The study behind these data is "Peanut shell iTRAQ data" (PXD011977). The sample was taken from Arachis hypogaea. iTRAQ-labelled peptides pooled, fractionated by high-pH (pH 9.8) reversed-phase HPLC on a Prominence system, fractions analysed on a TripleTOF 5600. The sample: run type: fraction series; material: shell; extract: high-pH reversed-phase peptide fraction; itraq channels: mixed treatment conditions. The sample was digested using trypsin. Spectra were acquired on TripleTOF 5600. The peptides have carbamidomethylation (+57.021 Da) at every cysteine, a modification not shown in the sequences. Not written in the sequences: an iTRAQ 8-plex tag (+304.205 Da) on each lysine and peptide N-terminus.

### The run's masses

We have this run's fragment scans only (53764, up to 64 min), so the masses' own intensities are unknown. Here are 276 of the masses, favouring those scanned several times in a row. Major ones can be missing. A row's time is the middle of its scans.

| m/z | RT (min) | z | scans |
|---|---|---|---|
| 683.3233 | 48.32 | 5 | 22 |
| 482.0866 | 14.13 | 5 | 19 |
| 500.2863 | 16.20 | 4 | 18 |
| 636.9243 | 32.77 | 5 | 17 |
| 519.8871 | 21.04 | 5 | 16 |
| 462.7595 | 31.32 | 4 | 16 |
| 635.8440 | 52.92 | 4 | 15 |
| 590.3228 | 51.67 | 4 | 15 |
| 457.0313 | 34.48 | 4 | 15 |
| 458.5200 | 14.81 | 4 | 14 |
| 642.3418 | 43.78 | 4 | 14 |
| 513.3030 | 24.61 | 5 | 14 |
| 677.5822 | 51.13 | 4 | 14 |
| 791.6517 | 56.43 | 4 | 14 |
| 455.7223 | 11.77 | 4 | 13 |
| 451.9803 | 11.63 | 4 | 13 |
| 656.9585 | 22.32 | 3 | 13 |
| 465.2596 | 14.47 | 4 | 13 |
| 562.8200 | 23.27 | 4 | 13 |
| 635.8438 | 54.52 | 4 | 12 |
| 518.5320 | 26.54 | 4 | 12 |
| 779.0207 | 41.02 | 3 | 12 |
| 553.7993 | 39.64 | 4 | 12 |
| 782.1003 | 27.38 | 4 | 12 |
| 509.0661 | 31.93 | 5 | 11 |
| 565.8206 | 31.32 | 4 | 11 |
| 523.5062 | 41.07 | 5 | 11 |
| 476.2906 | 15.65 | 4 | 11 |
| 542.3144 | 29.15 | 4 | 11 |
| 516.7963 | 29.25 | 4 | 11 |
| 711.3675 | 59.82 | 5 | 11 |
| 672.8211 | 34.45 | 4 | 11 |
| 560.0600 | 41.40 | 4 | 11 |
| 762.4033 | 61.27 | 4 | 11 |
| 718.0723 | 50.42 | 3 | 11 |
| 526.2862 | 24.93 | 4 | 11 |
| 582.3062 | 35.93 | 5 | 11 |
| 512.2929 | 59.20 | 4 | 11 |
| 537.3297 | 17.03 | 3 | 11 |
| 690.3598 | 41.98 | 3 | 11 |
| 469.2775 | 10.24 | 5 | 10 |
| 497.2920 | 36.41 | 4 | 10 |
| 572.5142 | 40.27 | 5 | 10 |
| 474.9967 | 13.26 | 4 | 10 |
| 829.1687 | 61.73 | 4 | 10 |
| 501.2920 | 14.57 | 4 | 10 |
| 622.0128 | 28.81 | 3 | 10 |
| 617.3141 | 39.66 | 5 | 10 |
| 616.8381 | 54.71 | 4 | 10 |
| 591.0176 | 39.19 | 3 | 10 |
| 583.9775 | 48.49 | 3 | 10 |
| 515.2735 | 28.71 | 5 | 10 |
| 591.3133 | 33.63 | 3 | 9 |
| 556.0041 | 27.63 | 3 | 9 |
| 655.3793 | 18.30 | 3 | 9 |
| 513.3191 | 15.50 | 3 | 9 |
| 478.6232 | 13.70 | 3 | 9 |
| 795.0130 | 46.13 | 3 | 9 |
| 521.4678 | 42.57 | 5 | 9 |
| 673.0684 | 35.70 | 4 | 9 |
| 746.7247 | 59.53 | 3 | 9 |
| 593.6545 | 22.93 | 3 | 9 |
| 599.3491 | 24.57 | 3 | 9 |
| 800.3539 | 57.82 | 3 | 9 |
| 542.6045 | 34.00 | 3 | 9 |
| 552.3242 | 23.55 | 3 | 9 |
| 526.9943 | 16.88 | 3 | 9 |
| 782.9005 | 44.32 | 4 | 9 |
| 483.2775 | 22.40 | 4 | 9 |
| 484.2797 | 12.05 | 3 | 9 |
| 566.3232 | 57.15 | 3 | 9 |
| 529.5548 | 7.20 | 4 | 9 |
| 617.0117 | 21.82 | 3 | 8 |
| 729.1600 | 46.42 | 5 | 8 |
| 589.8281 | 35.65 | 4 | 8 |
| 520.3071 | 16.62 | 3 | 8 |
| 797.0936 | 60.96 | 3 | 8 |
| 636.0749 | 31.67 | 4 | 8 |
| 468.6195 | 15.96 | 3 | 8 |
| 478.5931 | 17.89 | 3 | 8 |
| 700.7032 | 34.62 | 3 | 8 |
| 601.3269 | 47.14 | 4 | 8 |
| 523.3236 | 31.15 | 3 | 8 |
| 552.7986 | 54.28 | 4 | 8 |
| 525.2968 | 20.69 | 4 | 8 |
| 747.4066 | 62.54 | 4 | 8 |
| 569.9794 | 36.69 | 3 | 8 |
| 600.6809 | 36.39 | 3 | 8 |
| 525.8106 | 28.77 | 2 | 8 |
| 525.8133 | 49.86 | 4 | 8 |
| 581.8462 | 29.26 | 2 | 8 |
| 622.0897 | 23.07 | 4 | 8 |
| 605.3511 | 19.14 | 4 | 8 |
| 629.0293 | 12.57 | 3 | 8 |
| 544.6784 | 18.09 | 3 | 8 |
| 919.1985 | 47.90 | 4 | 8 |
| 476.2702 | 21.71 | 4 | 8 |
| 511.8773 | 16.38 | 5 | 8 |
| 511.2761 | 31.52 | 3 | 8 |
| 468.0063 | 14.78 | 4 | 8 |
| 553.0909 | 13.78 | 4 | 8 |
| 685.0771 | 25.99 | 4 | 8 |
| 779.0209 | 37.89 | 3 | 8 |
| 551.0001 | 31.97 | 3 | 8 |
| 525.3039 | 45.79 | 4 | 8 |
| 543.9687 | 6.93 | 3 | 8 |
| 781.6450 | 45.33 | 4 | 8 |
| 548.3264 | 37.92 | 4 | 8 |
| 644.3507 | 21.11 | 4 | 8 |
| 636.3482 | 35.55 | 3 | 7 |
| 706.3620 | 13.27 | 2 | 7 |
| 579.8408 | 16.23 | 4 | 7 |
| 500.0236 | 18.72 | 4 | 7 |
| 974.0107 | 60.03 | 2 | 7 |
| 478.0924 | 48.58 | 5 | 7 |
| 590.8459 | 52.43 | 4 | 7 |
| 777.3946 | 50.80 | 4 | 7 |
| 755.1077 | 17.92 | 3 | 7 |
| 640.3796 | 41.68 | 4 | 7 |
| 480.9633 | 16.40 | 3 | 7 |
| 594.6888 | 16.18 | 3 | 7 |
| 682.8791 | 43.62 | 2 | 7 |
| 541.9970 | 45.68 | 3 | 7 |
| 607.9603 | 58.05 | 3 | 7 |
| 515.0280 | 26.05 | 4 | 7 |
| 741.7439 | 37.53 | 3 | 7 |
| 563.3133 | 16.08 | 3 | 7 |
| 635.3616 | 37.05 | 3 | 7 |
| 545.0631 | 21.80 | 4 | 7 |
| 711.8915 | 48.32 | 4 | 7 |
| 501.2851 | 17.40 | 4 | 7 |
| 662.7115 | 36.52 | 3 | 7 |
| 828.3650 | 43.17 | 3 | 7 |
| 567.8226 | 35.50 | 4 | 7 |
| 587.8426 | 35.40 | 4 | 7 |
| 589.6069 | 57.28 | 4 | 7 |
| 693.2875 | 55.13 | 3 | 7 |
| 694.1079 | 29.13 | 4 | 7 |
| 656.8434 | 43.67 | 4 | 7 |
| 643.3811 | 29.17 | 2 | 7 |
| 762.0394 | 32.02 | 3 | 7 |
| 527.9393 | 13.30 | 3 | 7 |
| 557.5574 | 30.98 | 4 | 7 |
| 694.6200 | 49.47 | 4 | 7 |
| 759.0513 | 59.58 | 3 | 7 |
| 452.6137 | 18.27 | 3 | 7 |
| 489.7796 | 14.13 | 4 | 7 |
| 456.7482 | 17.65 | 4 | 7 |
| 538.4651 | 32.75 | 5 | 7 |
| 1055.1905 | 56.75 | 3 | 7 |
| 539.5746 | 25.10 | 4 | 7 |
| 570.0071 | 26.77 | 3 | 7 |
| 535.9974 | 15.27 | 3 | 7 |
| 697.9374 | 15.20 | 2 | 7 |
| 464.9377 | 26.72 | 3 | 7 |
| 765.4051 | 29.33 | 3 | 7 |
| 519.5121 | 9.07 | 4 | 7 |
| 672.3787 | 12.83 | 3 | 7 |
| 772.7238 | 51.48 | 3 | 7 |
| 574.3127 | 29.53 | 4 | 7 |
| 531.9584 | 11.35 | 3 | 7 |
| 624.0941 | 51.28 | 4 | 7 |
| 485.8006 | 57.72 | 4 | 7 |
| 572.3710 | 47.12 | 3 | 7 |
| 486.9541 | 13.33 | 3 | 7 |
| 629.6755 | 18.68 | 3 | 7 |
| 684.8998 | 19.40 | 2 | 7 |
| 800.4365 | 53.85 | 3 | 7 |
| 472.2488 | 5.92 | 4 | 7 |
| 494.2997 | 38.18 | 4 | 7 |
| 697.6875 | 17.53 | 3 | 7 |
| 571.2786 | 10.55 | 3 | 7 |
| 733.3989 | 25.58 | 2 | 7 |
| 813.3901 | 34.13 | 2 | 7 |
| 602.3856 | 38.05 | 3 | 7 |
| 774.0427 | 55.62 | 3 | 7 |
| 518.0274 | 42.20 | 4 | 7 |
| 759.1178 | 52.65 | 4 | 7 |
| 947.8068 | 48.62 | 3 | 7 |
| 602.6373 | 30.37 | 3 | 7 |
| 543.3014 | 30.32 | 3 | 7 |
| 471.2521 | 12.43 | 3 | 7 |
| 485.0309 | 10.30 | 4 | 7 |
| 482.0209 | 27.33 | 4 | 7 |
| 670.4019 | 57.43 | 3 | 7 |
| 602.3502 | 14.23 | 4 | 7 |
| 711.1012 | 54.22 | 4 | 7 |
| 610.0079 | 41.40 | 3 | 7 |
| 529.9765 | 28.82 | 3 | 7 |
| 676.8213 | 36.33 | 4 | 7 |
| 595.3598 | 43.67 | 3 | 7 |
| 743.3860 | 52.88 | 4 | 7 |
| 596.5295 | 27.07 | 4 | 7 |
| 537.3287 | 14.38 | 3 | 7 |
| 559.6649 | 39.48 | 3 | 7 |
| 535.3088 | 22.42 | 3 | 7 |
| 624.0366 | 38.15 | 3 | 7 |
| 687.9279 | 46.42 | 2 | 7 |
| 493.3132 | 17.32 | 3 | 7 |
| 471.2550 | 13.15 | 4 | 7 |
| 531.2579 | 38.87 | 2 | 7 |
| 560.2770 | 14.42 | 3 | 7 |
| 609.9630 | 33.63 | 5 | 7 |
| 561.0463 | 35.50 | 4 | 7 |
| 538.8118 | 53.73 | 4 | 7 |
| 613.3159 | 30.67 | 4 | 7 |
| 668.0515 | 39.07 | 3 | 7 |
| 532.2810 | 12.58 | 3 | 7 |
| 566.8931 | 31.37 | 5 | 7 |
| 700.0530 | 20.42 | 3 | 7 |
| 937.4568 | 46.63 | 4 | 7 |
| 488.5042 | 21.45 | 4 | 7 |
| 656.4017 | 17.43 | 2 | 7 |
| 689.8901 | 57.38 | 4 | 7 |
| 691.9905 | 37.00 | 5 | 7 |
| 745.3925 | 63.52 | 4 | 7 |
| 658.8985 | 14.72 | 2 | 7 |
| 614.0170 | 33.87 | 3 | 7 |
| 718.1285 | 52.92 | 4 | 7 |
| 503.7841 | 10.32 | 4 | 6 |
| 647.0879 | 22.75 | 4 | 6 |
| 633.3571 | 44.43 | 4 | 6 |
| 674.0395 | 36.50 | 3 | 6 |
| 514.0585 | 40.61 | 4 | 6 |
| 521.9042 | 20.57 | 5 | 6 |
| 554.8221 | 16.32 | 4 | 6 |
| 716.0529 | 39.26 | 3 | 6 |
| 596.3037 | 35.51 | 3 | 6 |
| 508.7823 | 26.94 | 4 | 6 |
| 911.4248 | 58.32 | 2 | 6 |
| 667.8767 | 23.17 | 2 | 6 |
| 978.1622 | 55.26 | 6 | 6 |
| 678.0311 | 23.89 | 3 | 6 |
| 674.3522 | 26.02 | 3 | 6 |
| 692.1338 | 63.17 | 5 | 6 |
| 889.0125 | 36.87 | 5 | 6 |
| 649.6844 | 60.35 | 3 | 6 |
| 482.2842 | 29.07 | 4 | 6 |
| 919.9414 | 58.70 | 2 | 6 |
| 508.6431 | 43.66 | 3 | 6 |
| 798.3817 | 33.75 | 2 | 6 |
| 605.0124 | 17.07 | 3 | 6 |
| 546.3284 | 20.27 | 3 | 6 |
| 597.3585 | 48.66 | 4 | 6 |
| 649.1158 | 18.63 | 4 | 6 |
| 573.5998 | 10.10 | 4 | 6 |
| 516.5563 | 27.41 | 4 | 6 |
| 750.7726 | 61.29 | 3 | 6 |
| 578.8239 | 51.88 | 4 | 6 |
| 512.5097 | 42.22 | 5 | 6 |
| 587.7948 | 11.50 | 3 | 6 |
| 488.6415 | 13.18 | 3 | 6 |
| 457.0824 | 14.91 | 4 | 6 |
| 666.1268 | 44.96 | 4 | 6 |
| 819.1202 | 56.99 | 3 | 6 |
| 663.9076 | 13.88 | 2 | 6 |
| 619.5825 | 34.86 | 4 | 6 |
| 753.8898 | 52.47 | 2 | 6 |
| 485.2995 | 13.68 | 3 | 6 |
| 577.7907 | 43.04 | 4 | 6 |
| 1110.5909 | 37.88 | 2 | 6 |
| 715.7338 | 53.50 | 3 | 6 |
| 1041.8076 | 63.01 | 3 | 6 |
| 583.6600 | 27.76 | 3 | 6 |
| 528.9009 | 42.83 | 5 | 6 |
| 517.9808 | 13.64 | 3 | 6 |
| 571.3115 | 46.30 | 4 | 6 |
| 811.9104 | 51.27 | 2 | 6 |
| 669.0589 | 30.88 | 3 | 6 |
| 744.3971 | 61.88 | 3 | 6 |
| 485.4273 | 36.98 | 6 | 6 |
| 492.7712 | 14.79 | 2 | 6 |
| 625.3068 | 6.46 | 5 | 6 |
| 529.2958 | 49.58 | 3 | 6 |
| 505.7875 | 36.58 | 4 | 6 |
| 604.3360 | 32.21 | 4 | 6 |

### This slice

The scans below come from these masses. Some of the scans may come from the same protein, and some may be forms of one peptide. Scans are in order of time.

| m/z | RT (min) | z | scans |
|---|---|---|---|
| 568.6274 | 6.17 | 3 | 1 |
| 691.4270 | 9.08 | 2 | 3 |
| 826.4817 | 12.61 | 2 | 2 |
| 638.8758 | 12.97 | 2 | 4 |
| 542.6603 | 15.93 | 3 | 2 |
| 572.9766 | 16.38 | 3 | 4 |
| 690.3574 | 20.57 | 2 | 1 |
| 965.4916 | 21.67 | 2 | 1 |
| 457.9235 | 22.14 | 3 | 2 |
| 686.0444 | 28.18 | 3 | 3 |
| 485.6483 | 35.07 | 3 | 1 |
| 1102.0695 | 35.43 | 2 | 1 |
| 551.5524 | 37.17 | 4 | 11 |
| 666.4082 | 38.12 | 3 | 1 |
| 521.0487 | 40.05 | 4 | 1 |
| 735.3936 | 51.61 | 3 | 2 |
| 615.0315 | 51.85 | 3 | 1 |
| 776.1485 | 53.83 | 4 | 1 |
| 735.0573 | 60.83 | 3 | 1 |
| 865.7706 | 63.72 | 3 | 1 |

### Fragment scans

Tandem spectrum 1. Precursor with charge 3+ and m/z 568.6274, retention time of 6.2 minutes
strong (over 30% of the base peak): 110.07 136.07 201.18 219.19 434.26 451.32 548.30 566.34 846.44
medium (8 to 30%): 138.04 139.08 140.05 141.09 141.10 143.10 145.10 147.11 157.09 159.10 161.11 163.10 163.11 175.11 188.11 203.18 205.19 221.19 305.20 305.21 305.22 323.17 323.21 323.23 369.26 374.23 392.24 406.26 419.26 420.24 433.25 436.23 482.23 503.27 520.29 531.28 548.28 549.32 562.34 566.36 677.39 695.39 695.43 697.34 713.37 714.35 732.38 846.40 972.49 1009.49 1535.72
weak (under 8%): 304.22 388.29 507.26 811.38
What each peak is: 451.32 is y(1), 566.34 is y(2), 695.39 is y(3), 972.49 is y(5), 434.26 is b(1), 548.30 is b(2), 732.38 is b(4), 846.44 is b(5), 1009.49 is b(6), 549.32 is y(2)-17, 406.26 is a(1), 136.07 is Imm-Y
Assignment: ENPSNYEDK
Confidence in the match: very strong, 99%

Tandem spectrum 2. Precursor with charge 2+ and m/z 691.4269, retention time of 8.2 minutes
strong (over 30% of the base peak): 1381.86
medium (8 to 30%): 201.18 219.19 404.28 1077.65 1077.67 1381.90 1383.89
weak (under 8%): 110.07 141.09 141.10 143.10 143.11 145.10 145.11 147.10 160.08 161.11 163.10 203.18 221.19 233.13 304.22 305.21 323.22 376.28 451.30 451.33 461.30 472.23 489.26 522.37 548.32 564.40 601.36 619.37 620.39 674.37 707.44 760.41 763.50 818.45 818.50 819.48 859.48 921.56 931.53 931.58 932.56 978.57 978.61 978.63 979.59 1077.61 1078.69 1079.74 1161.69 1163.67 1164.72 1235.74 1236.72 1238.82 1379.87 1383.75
What each peak is: 451.33 is y(1), 564.40 is y(2), 763.50 is y(4), 921.56 is y(6), 978.57 is y(7), 404.28 is b(1), 461.30 is b(2), 548.32 is b(3), 619.37 is b(4), 818.45 is b(6), 931.53 is b(7), 601.36 is b(4)-18, 376.28 is a(1), 1381.86 is prec, 305.21 is intact tag
Assignment: VGSAAQLK
Confidence in the match: weak, 55%
Next best: VGSAAQIK (very weak, 30%)
I/L variants: identical fragment masses.

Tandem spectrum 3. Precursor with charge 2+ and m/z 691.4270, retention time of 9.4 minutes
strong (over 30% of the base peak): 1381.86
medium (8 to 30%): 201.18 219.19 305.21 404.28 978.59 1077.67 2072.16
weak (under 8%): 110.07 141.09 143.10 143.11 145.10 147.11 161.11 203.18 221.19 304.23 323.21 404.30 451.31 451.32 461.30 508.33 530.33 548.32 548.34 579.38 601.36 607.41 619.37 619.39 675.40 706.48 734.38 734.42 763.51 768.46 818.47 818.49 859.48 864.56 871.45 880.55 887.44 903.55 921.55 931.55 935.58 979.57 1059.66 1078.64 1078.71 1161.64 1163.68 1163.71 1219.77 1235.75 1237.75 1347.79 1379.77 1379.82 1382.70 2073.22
What each peak is: 451.32 is y(1), 763.51 is y(4), 921.55 is y(6), 978.59 is y(7), 404.28 is b(1), 461.30 is b(2), 548.34 is b(3), 619.37 is b(4), 818.47 is b(6), 931.55 is b(7), 903.55 is y(6)-18, 530.33 is b(3)-18, 601.36 is b(4)-18, 1381.86 is prec
Assignment: VGSAAQLK
Confidence in the match: weak, 60%
Next best: VGSAAQIK (very weak, 35%)
I/L variants: identical fragment masses.

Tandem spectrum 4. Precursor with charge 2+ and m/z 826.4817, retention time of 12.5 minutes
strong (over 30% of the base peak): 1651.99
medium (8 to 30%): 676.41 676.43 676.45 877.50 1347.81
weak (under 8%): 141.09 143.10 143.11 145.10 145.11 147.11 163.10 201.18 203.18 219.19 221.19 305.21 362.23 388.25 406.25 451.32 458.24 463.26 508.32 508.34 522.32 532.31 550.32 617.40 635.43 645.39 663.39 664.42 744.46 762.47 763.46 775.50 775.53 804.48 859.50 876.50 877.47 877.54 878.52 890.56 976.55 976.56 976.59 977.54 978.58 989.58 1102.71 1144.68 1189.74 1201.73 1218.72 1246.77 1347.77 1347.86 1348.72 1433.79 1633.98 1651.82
What each peak is: 451.32 is y(1), 508.34 is y(2), 676.43 is y(4), 775.50 is y(5), 388.25 is y(5)^2, 989.58 is y(7), 550.32 is b(3), 663.39 is b(4), 762.47 is b(5), 877.50 is b(6), 976.56 is b(7), 532.31 is b(3)-18, 645.39 is b(4)-18, 744.46 is b(5)-18, 522.32 is a(3), 1651.99 is prec
Assignment: TGSIVDVPAGK
Confidence in the match: very strong, 99%

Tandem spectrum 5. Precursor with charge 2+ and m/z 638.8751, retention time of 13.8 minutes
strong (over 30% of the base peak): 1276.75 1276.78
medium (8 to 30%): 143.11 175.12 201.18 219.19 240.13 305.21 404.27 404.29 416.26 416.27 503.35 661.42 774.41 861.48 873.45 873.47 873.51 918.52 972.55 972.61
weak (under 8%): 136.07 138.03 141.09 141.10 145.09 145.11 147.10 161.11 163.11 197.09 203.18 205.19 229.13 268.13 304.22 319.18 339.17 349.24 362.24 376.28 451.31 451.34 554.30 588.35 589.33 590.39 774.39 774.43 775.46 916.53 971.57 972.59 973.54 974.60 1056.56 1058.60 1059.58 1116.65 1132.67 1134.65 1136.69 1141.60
What each peak is: 175.12 is y(1), 416.26 is y(4), 774.41 is y(8), 873.47 is y(9), 404.27 is b(1), 503.35 is b(2), 590.39 is b(3), 861.48 is b(6), 918.52 is b(7), 229.13 is y(2)-17, 376.28 is a(1), 1276.75 is prec
Assignment: VVSVGDGIAR
Confidence in the match: very strong, 99%

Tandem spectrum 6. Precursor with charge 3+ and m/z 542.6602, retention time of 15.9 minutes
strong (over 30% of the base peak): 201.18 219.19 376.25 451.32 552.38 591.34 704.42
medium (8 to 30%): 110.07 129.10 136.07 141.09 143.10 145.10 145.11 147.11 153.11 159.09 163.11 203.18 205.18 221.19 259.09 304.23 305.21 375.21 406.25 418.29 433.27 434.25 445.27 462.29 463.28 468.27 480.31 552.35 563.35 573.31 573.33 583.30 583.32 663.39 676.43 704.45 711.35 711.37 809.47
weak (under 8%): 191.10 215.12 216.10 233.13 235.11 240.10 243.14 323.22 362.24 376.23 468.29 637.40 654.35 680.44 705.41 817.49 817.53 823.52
What each peak is: 451.32 is y(1), 552.38 is y(2), 809.47 is y(4), 376.25 is b(1), 463.28 is b(2), 591.34 is b(3), 704.42 is b(4), 663.39 is y(3)-17, 445.27 is b(2)-18, 573.33 is b(3)-18, 563.35 is a(3), 676.43 is a(4), 305.21 is intact tag
Assignment: ASQLLEQTK
Confidence in the match: very strong, 99%

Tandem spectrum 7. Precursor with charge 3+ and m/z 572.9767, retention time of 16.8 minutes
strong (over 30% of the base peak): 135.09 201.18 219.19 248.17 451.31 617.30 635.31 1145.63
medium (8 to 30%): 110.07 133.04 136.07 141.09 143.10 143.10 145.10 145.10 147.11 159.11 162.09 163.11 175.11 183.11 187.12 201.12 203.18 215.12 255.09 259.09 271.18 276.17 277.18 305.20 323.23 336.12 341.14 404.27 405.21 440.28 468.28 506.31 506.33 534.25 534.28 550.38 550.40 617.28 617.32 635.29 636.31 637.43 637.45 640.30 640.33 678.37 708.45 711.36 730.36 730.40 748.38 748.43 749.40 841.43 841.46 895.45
What each peak is: -
Assignment: unassigned

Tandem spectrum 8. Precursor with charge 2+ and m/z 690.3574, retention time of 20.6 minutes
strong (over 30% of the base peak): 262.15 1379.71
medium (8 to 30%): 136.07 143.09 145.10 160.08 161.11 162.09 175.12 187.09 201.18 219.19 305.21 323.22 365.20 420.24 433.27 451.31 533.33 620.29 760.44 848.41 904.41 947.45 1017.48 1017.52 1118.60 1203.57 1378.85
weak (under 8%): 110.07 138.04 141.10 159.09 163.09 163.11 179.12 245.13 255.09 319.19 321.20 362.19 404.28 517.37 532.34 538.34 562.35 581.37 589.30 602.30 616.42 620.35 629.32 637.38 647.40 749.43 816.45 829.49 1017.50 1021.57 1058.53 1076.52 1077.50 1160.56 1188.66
What each peak is: 175.12 is y(1), 262.15 is y(2), 620.29 is y(5), 947.45 is y(8), 433.27 is b(1), 532.34 is b(2), 760.44 is b(4), 1118.60 is b(7), 245.13 is y(2)-17, 1379.71 is prec, 159.09 is Imm-W
Assignment: QVLDWGN(+0.98)SR
Confidence in the match: very strong, 98%

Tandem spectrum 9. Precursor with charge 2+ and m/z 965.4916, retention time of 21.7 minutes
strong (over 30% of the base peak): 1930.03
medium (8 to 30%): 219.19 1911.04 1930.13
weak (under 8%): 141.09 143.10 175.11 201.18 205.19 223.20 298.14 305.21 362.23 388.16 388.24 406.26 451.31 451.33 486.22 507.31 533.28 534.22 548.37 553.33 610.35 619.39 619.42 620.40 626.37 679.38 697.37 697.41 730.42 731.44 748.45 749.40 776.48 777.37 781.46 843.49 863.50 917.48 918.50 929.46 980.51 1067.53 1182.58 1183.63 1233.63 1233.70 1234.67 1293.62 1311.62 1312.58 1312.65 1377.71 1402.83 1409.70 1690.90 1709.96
What each peak is: 451.31 is y(1), 619.42 is y(3), 748.45 is y(4), 1233.63 is y(8), 1377.71 is y(10), 406.26 is b(1), 553.33 is b(2), 610.35 is b(3), 697.37 is b(4), 980.51 is b(6), 1067.53 is b(7), 1182.58 is b(8), 1311.62 is b(9), 730.42 is y(4)-18, 731.44 is y(4)-17, 679.38 is b(4)-18, 1293.62 is b(9)-18, 305.21 is intact tag
Assignment: TFGSPWSDEPAK
Confidence in the match: very strong, 99%

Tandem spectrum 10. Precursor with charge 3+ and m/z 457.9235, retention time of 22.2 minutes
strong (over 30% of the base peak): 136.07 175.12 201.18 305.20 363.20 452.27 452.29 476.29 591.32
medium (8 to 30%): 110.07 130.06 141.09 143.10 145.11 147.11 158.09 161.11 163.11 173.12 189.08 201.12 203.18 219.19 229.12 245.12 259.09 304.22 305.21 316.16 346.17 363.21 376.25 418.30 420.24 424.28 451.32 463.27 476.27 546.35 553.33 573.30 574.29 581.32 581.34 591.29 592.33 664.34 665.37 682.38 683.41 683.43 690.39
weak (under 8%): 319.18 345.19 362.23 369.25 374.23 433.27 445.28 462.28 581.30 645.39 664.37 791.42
What each peak is: 175.12 is y(1), 363.20 is y(3), 476.29 is y(4), 591.32 is y(5), 690.39 is y(6), 791.42 is y(7), 452.27 is b(1), 581.32 is b(2), 682.38 is b(3), 245.12 is y(2)-17, 345.19 is y(3)-18, 346.17 is y(3)-17, 573.30 is y(5)-18, 574.29 is y(5)-17, 664.37 is b(3)-18, 424.28 is a(1), 553.33 is a(2)
Assignment: FETVDLTSR
Confidence in the match: very strong, 99%

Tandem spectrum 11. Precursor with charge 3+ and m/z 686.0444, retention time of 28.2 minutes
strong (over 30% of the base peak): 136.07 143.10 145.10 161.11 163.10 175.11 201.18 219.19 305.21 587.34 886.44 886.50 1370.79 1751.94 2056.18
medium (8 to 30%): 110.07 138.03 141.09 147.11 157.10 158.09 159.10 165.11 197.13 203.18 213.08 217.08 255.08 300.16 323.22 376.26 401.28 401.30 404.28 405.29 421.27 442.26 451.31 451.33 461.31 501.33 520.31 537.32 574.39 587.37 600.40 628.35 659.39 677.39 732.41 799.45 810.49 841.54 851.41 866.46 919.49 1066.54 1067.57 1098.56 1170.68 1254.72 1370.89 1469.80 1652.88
What each peak is: 587.34 is y(5), 1098.56 is y(10), 1652.88 is y(15), 404.28 is b(1), 461.31 is b(2), 574.39 is b(3), 1170.68 is b(8), 1469.80 is b(11), 1751.94 is b(14)-17, 305.21 is intact tag
Assignment: VGLLDRPDSPDGELIR
Confidence in the match: strong, 90%

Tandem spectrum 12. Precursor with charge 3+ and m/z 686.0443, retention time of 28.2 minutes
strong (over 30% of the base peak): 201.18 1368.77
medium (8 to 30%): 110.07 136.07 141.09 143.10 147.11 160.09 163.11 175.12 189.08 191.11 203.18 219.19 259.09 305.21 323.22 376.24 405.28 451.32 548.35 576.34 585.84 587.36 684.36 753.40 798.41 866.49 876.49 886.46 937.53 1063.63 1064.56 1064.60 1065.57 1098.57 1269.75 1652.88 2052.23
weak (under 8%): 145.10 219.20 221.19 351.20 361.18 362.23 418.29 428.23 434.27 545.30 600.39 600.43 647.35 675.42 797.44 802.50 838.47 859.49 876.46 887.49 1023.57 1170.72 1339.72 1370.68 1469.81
The same precursor as scan 11 and at about the same time. Recurring here: scan 11's b(11), y(5) and y(15).
What each peak is: 175.12 is y(1), 587.36 is y(5), 886.46 is y(8), 798.41 is y(14)^2, 1652.88 is y(15), 802.50 is b(5), 585.84 is b(8)^2, 1469.81 is b(11), 684.36 is y(6)-18, 876.46 is b(14)-17^2
Assignment: VGLLDRPDSPDGELIR
Confidence in the match: strong, 90%

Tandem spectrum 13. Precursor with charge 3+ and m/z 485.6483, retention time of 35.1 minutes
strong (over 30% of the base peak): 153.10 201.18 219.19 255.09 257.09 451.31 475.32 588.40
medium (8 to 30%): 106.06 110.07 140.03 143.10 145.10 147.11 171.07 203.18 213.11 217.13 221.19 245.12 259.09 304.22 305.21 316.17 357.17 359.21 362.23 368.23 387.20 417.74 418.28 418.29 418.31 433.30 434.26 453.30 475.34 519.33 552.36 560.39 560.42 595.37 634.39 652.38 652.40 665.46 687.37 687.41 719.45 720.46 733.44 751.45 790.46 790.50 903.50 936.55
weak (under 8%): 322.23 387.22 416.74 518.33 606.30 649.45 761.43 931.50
What each peak is: 451.31 is y(1), 552.36 is y(2), 434.26 is y(5)^2, 519.33 is y(7)^2, 418.29 is b(1), 475.32 is b(2), 588.40 is b(3), 719.45 is b(4), 433.30 is y(1)-18, 316.17 is internal-LMA
Assignment: LGLMALTK
Confidence in the match: moderate, 80%
Next best: none of these (very weak, 20%)

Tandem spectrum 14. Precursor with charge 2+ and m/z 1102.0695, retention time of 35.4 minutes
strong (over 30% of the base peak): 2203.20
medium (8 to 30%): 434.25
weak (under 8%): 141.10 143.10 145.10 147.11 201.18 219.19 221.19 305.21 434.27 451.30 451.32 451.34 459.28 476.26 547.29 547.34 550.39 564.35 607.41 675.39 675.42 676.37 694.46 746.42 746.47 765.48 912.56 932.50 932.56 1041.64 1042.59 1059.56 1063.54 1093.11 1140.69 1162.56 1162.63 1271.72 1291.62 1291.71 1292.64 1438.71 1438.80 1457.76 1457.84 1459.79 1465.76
What each peak is: 451.32 is y(1), 550.39 is y(2), 607.41 is y(3), 765.48 is y(5), 912.56 is y(6), 1457.76 is y(11), 434.25 is b(1), 547.34 is b(2), 675.39 is b(3), 746.42 is b(4), 932.50 is b(6), 1063.54 is b(7), 1162.63 is b(8), 1438.71 is b(10), 1093.11 is prec-18^2, 2203.20 is prec
Assignment: EIQAGEMVEFASGVK
Confidence in the match: very strong, 99%

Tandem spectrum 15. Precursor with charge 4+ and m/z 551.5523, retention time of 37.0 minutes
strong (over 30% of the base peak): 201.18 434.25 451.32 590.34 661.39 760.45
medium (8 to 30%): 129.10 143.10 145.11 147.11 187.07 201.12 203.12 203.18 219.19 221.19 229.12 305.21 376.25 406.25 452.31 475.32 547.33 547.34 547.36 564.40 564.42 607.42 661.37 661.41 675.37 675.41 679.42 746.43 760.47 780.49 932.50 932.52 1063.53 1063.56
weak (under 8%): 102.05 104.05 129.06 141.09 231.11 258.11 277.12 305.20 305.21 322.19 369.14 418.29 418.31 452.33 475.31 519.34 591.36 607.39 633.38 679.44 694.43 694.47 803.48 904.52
The same neutral mass as scan 14, in a different charge state, but 2 min later. Recurring here: that scan's b(1), b(2), b(3), b(4), b(6), b(7), y(1) and y(3).
What each peak is: 451.32 is y(1), 607.42 is y(3), 694.43 is y(4), 434.25 is b(1), 547.34 is b(2), 675.41 is b(3), 746.43 is b(4), 932.50 is b(6), 1063.53 is b(7), 406.25 is a(1), 519.34 is a(2), 258.11 is internal-AGE, 102.05 is Imm-E, 305.21 is intact tag
Assignment: EIQAGEMVEFASGVK
Confidence in the match: very strong, 99%

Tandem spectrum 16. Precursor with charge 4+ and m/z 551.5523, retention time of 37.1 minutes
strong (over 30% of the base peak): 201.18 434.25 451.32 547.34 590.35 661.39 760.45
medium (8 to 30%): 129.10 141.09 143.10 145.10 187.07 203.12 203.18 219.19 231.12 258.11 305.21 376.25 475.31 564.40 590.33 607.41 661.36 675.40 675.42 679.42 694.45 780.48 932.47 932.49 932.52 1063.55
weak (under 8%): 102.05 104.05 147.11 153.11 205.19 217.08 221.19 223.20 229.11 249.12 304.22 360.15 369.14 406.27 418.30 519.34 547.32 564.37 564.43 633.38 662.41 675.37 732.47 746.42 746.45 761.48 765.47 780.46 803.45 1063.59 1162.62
Same precursor as scan 15 and at about the same time. Shared peaks include scan 15's b(2), b(3), b(4), b(6), b(7), y(1), y(3) and y(4).
What each peak is: 451.32 is y(1), 607.41 is y(3), 694.45 is y(4), 765.47 is y(5), 434.25 is b(1), 547.34 is b(2), 675.40 is b(3), 746.42 is b(4), 803.45 is b(5), 932.49 is b(6), 1063.55 is b(7), 1162.62 is b(8), 406.27 is a(1), 519.34 is a(2), 258.11 is internal-AGE
Assignment: EIQAGEMVEFASGVK
Confidence in the match: very strong, 99%

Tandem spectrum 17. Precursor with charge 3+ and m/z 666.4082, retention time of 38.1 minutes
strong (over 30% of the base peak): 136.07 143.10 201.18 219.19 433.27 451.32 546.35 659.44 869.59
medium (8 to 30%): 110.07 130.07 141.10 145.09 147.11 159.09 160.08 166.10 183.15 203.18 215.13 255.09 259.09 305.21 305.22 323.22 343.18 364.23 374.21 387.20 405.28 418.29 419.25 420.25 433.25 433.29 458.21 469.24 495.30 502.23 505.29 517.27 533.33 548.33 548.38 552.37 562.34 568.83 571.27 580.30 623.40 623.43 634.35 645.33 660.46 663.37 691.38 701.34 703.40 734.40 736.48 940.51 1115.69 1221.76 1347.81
What each peak is: 451.32 is y(1), 552.37 is y(2), 623.40 is y(3), 736.48 is y(4), 433.27 is b(1), 546.35 is b(2), 659.44 is b(3), 869.59 is b(5), 1115.69 is b(7)-18, 405.28 is a(1), 374.21 is internal-PLY, 136.07 is Imm-Y
Assignment: QLLPLYTQIATK
Confidence in the match: very strong, 99%

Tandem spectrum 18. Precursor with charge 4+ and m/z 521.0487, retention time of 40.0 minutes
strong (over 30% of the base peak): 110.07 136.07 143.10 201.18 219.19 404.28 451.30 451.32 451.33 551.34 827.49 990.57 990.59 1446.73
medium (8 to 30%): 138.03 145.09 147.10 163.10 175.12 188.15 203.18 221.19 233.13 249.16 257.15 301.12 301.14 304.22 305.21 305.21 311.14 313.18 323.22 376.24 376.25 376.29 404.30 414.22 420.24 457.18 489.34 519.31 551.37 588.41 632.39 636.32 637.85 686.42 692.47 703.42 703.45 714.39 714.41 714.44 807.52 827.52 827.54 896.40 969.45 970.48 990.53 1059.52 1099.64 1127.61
What each peak is: 451.32 is y(1), 692.47 is y(4), 404.28 is b(1), 551.34 is b(2), 714.41 is b(3), 827.49 is b(4), 990.57 is b(5), 1127.61 is b(6), 637.85 is b(7)^2, 1446.73 is b(9), 376.29 is a(1), 686.42 is a(3), 457.18 is internal-HFN(+0.98)G, 305.21 is intact tag
Assignment: VFYLYHFN(+0.98)GIAK
Confidence in the match: weak, 50%
Next best: VFYLYHFNGIAK as its M+1 isotope (weak, 45%)
A deamidated peptide is hard to tell from a heavier isotope of the unmodified one.

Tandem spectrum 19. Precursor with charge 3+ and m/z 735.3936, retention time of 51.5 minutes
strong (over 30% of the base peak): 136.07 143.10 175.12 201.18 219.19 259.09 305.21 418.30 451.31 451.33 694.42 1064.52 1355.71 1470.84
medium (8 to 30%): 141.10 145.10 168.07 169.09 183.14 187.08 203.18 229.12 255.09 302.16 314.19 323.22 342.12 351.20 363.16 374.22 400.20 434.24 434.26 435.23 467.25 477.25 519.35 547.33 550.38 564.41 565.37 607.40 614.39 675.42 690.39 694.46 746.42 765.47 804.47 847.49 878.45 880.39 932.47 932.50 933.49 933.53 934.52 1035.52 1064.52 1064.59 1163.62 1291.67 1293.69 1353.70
Compared with scan 15, this peptide measures about 0.98 Da heavier. The peaks in common include scan 15's b(1), b(2), y(1) and y(3). Shifted by that mass: that scan's b(6) to 933.49, b(7) to 1064.52.
What each peak is: 451.33 is y(1), 550.38 is y(2), 607.40 is y(3), 765.47 is y(5), 434.26 is b(1), 547.33 is b(2), 933.49 is b(6), 1064.52 is b(7), 519.35 is a(2)
Assignment: EIQ(+0.98)AGEMVEFASGVK
Confidence in the match: weak, 60%
Next best: EIQAGEMVEFASGVK as its M+1 isotope (very weak, 30%)
A deamidated peptide is hard to tell from a heavier isotope of the unmodified one.

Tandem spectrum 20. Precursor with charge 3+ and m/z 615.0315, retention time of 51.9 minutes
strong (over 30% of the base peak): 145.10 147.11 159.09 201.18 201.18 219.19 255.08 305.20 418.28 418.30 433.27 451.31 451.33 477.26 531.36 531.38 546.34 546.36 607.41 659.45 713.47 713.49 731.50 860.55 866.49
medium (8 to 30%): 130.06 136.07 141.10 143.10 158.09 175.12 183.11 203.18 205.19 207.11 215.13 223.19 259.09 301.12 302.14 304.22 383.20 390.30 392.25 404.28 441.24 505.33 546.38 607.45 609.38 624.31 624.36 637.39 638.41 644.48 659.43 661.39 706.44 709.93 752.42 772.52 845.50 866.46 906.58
What each peak is: 637.39 is y(2), 752.42 is y(3), 866.46 is y(4), 418.30 is b(1), 531.38 is b(2), 644.48 is b(3), 731.50 is b(4), 713.49 is b(4)-18, 860.55 is b(5)-18, 390.30 is a(1)
Assignment: LILSFVNN(+0.98)WK
Confidence in the match: strong, 85%
Next best: LILSFVN(+0.98)NWK (very weak, 15%)
Positional isomers that this scan does not fully resolve.

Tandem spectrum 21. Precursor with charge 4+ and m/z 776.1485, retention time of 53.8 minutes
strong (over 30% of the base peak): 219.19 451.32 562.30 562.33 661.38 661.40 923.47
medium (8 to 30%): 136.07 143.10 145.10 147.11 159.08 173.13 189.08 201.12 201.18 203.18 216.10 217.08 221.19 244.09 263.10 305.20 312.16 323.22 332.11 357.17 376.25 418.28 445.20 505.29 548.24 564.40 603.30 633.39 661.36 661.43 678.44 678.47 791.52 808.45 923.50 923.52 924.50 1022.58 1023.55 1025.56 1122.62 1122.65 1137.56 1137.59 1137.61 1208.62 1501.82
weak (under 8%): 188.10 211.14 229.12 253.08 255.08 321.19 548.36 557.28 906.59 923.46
What each peak is: 451.32 is y(1), 564.40 is y(2), 678.44 is y(3), 791.52 is y(4), 1122.62 is y(7), 376.25 is b(1), 505.29 is b(2), 661.38 is b(4), 808.45 is b(5), 923.47 is b(6), 1137.56 is b(8), 1208.62 is b(9), 661.43 is y(3)-17, 332.11 is internal-SED
Assignment: AEGVFDVDANTSIDQLSEDLNIK
Confidence in the match: very strong, 99%

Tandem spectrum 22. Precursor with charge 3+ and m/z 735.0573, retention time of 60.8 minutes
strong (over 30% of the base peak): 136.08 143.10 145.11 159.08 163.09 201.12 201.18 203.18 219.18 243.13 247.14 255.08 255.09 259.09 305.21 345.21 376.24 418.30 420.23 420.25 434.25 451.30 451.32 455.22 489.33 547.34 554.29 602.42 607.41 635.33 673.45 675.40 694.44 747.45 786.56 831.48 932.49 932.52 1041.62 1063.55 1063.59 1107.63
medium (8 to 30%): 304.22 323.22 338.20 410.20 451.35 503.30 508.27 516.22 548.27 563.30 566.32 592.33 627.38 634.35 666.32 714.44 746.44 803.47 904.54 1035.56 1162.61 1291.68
Same neutral mass as scan 14, at another charge, but 25 min later. Recurring here: scan 14's b(2), b(3), b(4), b(6), b(7), b(8), y(1) and y(3).
What each peak is: 451.32 is y(1), 607.41 is y(3), 694.44 is y(4), 434.25 is b(1), 547.34 is b(2), 675.40 is b(3), 746.44 is b(4), 803.47 is b(5), 932.49 is b(6), 1063.55 is b(7), 1162.61 is b(8), 747.45 is y(5)-18
Assignment: EIQAGEMVEFASGVK
Confidence in the match: very strong, 99%

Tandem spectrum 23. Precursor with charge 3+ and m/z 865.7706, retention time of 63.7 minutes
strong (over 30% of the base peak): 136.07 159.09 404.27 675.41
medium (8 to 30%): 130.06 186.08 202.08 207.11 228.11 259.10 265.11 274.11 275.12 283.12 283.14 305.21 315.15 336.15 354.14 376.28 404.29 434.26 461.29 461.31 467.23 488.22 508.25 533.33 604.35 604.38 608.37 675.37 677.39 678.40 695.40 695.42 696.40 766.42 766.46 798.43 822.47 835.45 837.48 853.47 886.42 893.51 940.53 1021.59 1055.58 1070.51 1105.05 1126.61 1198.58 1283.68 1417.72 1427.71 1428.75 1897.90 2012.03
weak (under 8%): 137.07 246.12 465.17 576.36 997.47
What each peak is: 940.53 is y(9), 1283.68 is y(12), 434.26 is b(1), 533.33 is b(2), 604.35 is b(3), 675.41 is b(4), 822.47 is b(5), 893.51 is b(6), 1021.59 is b(7), 1427.71 is b(11), 576.36 is a(3)
Assignment: EVAAFAQFGSDLDAATQALLN(-17.03)R
Confidence in the match: very weak, 25%
Next best: EVAAFAQFGSDLDAATQ(-17.03)ALLNR (very weak, 10%); none of these (moderate, 65%)
Positional isomers that this scan does not fully resolve.

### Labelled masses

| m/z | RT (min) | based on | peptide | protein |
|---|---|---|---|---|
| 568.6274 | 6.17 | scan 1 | ENPSNYEDK | Homomeric acetyl-CoA carboxylase (H6QXH0) |
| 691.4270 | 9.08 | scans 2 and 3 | VGSAAQLK (I or L uncertain) | atp1 |
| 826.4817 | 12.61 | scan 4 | TGSIVDVPAGK | atp1 |
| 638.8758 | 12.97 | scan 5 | VVSVGDGIAR | atp1 |
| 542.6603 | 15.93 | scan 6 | ASQLLEQTK | Homomeric acetyl-CoA carboxylase (H6QXH0) |
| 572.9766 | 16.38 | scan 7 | not assigned | - |
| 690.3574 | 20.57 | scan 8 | QVLDWGN(+0.98)SR | Homomeric acetyl-CoA carboxylase (H6QXH0) |
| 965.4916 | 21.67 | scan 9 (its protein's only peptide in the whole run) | TFGSPWSDEPAK | NOT2/NOT3/NOT5 C-terminal domain-containing protein (A0A445E4I5) (rests on one peptide) |
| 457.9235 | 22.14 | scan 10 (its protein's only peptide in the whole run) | FETVDLTSR | DUF7906 domain-containing protein (A0A445EMB8) (rests on one peptide) |
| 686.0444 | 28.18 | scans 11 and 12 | VGLLDRPDSPDGELIR | AAA+ ATPase domain-containing protein (A0A445CGP0) |
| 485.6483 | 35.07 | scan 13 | LGLMALTK (uncertain) | AAA+ ATPase domain-containing protein (A0A445CGP0), if the peptide is right |
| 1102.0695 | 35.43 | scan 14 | EIQAGEMVEFASGVK | atp1 |
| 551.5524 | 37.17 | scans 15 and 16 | EIQAGEMVEFASGVK | atp1 |
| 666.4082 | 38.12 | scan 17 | QLLPLYTQIATK | Homomeric acetyl-CoA carboxylase (H6QXH0) |
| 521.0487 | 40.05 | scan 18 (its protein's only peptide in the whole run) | VFYLYHFN(+0.98)GIAK (uncertain) | ubiquitinyl hydrolase 1 (A0A444YX62) (rests on one peptide) |
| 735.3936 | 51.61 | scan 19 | EIQ(+0.98)AGEMVEFASGVK (uncertain) | atp1 |
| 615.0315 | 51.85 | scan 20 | LILSFVNN(+0.98)WK (site uncertain) | mannan endo-1,4-beta-mannosidase (A0A445CN38) |
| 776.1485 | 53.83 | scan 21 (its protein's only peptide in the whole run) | AEGVFDVDANTSIDQLSEDLNIK | Uncharacterized protein (A0A444YFE5) (rests on one peptide) |
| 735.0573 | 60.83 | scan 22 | EIQAGEMVEFASGVK | atp1 |
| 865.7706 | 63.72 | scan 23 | EVAAFAQFGSDLDAATQALLN(-17.03)R (only a guess) | atp1, if the peptide is right |

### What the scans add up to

- Scans 1, 6, 8 and 17: 4 peptides of Homomeric acetyl-CoA carboxylase (H6QXH0). These scans cover residues 997-1005, 2095-2106, 2125-2133 and 2198-2206 of its 2260 residues.
- Scans 2, 3, 4, 5, 14, 15, 16, 19 and 22: 4 peptides of ATP synthase subunit alpha (atp1, A0A8F2YUP9). These scans cover residues 33-42, 48-62, 93-103 and 377-384 of its 507 residues. Scan 23 may belong here too.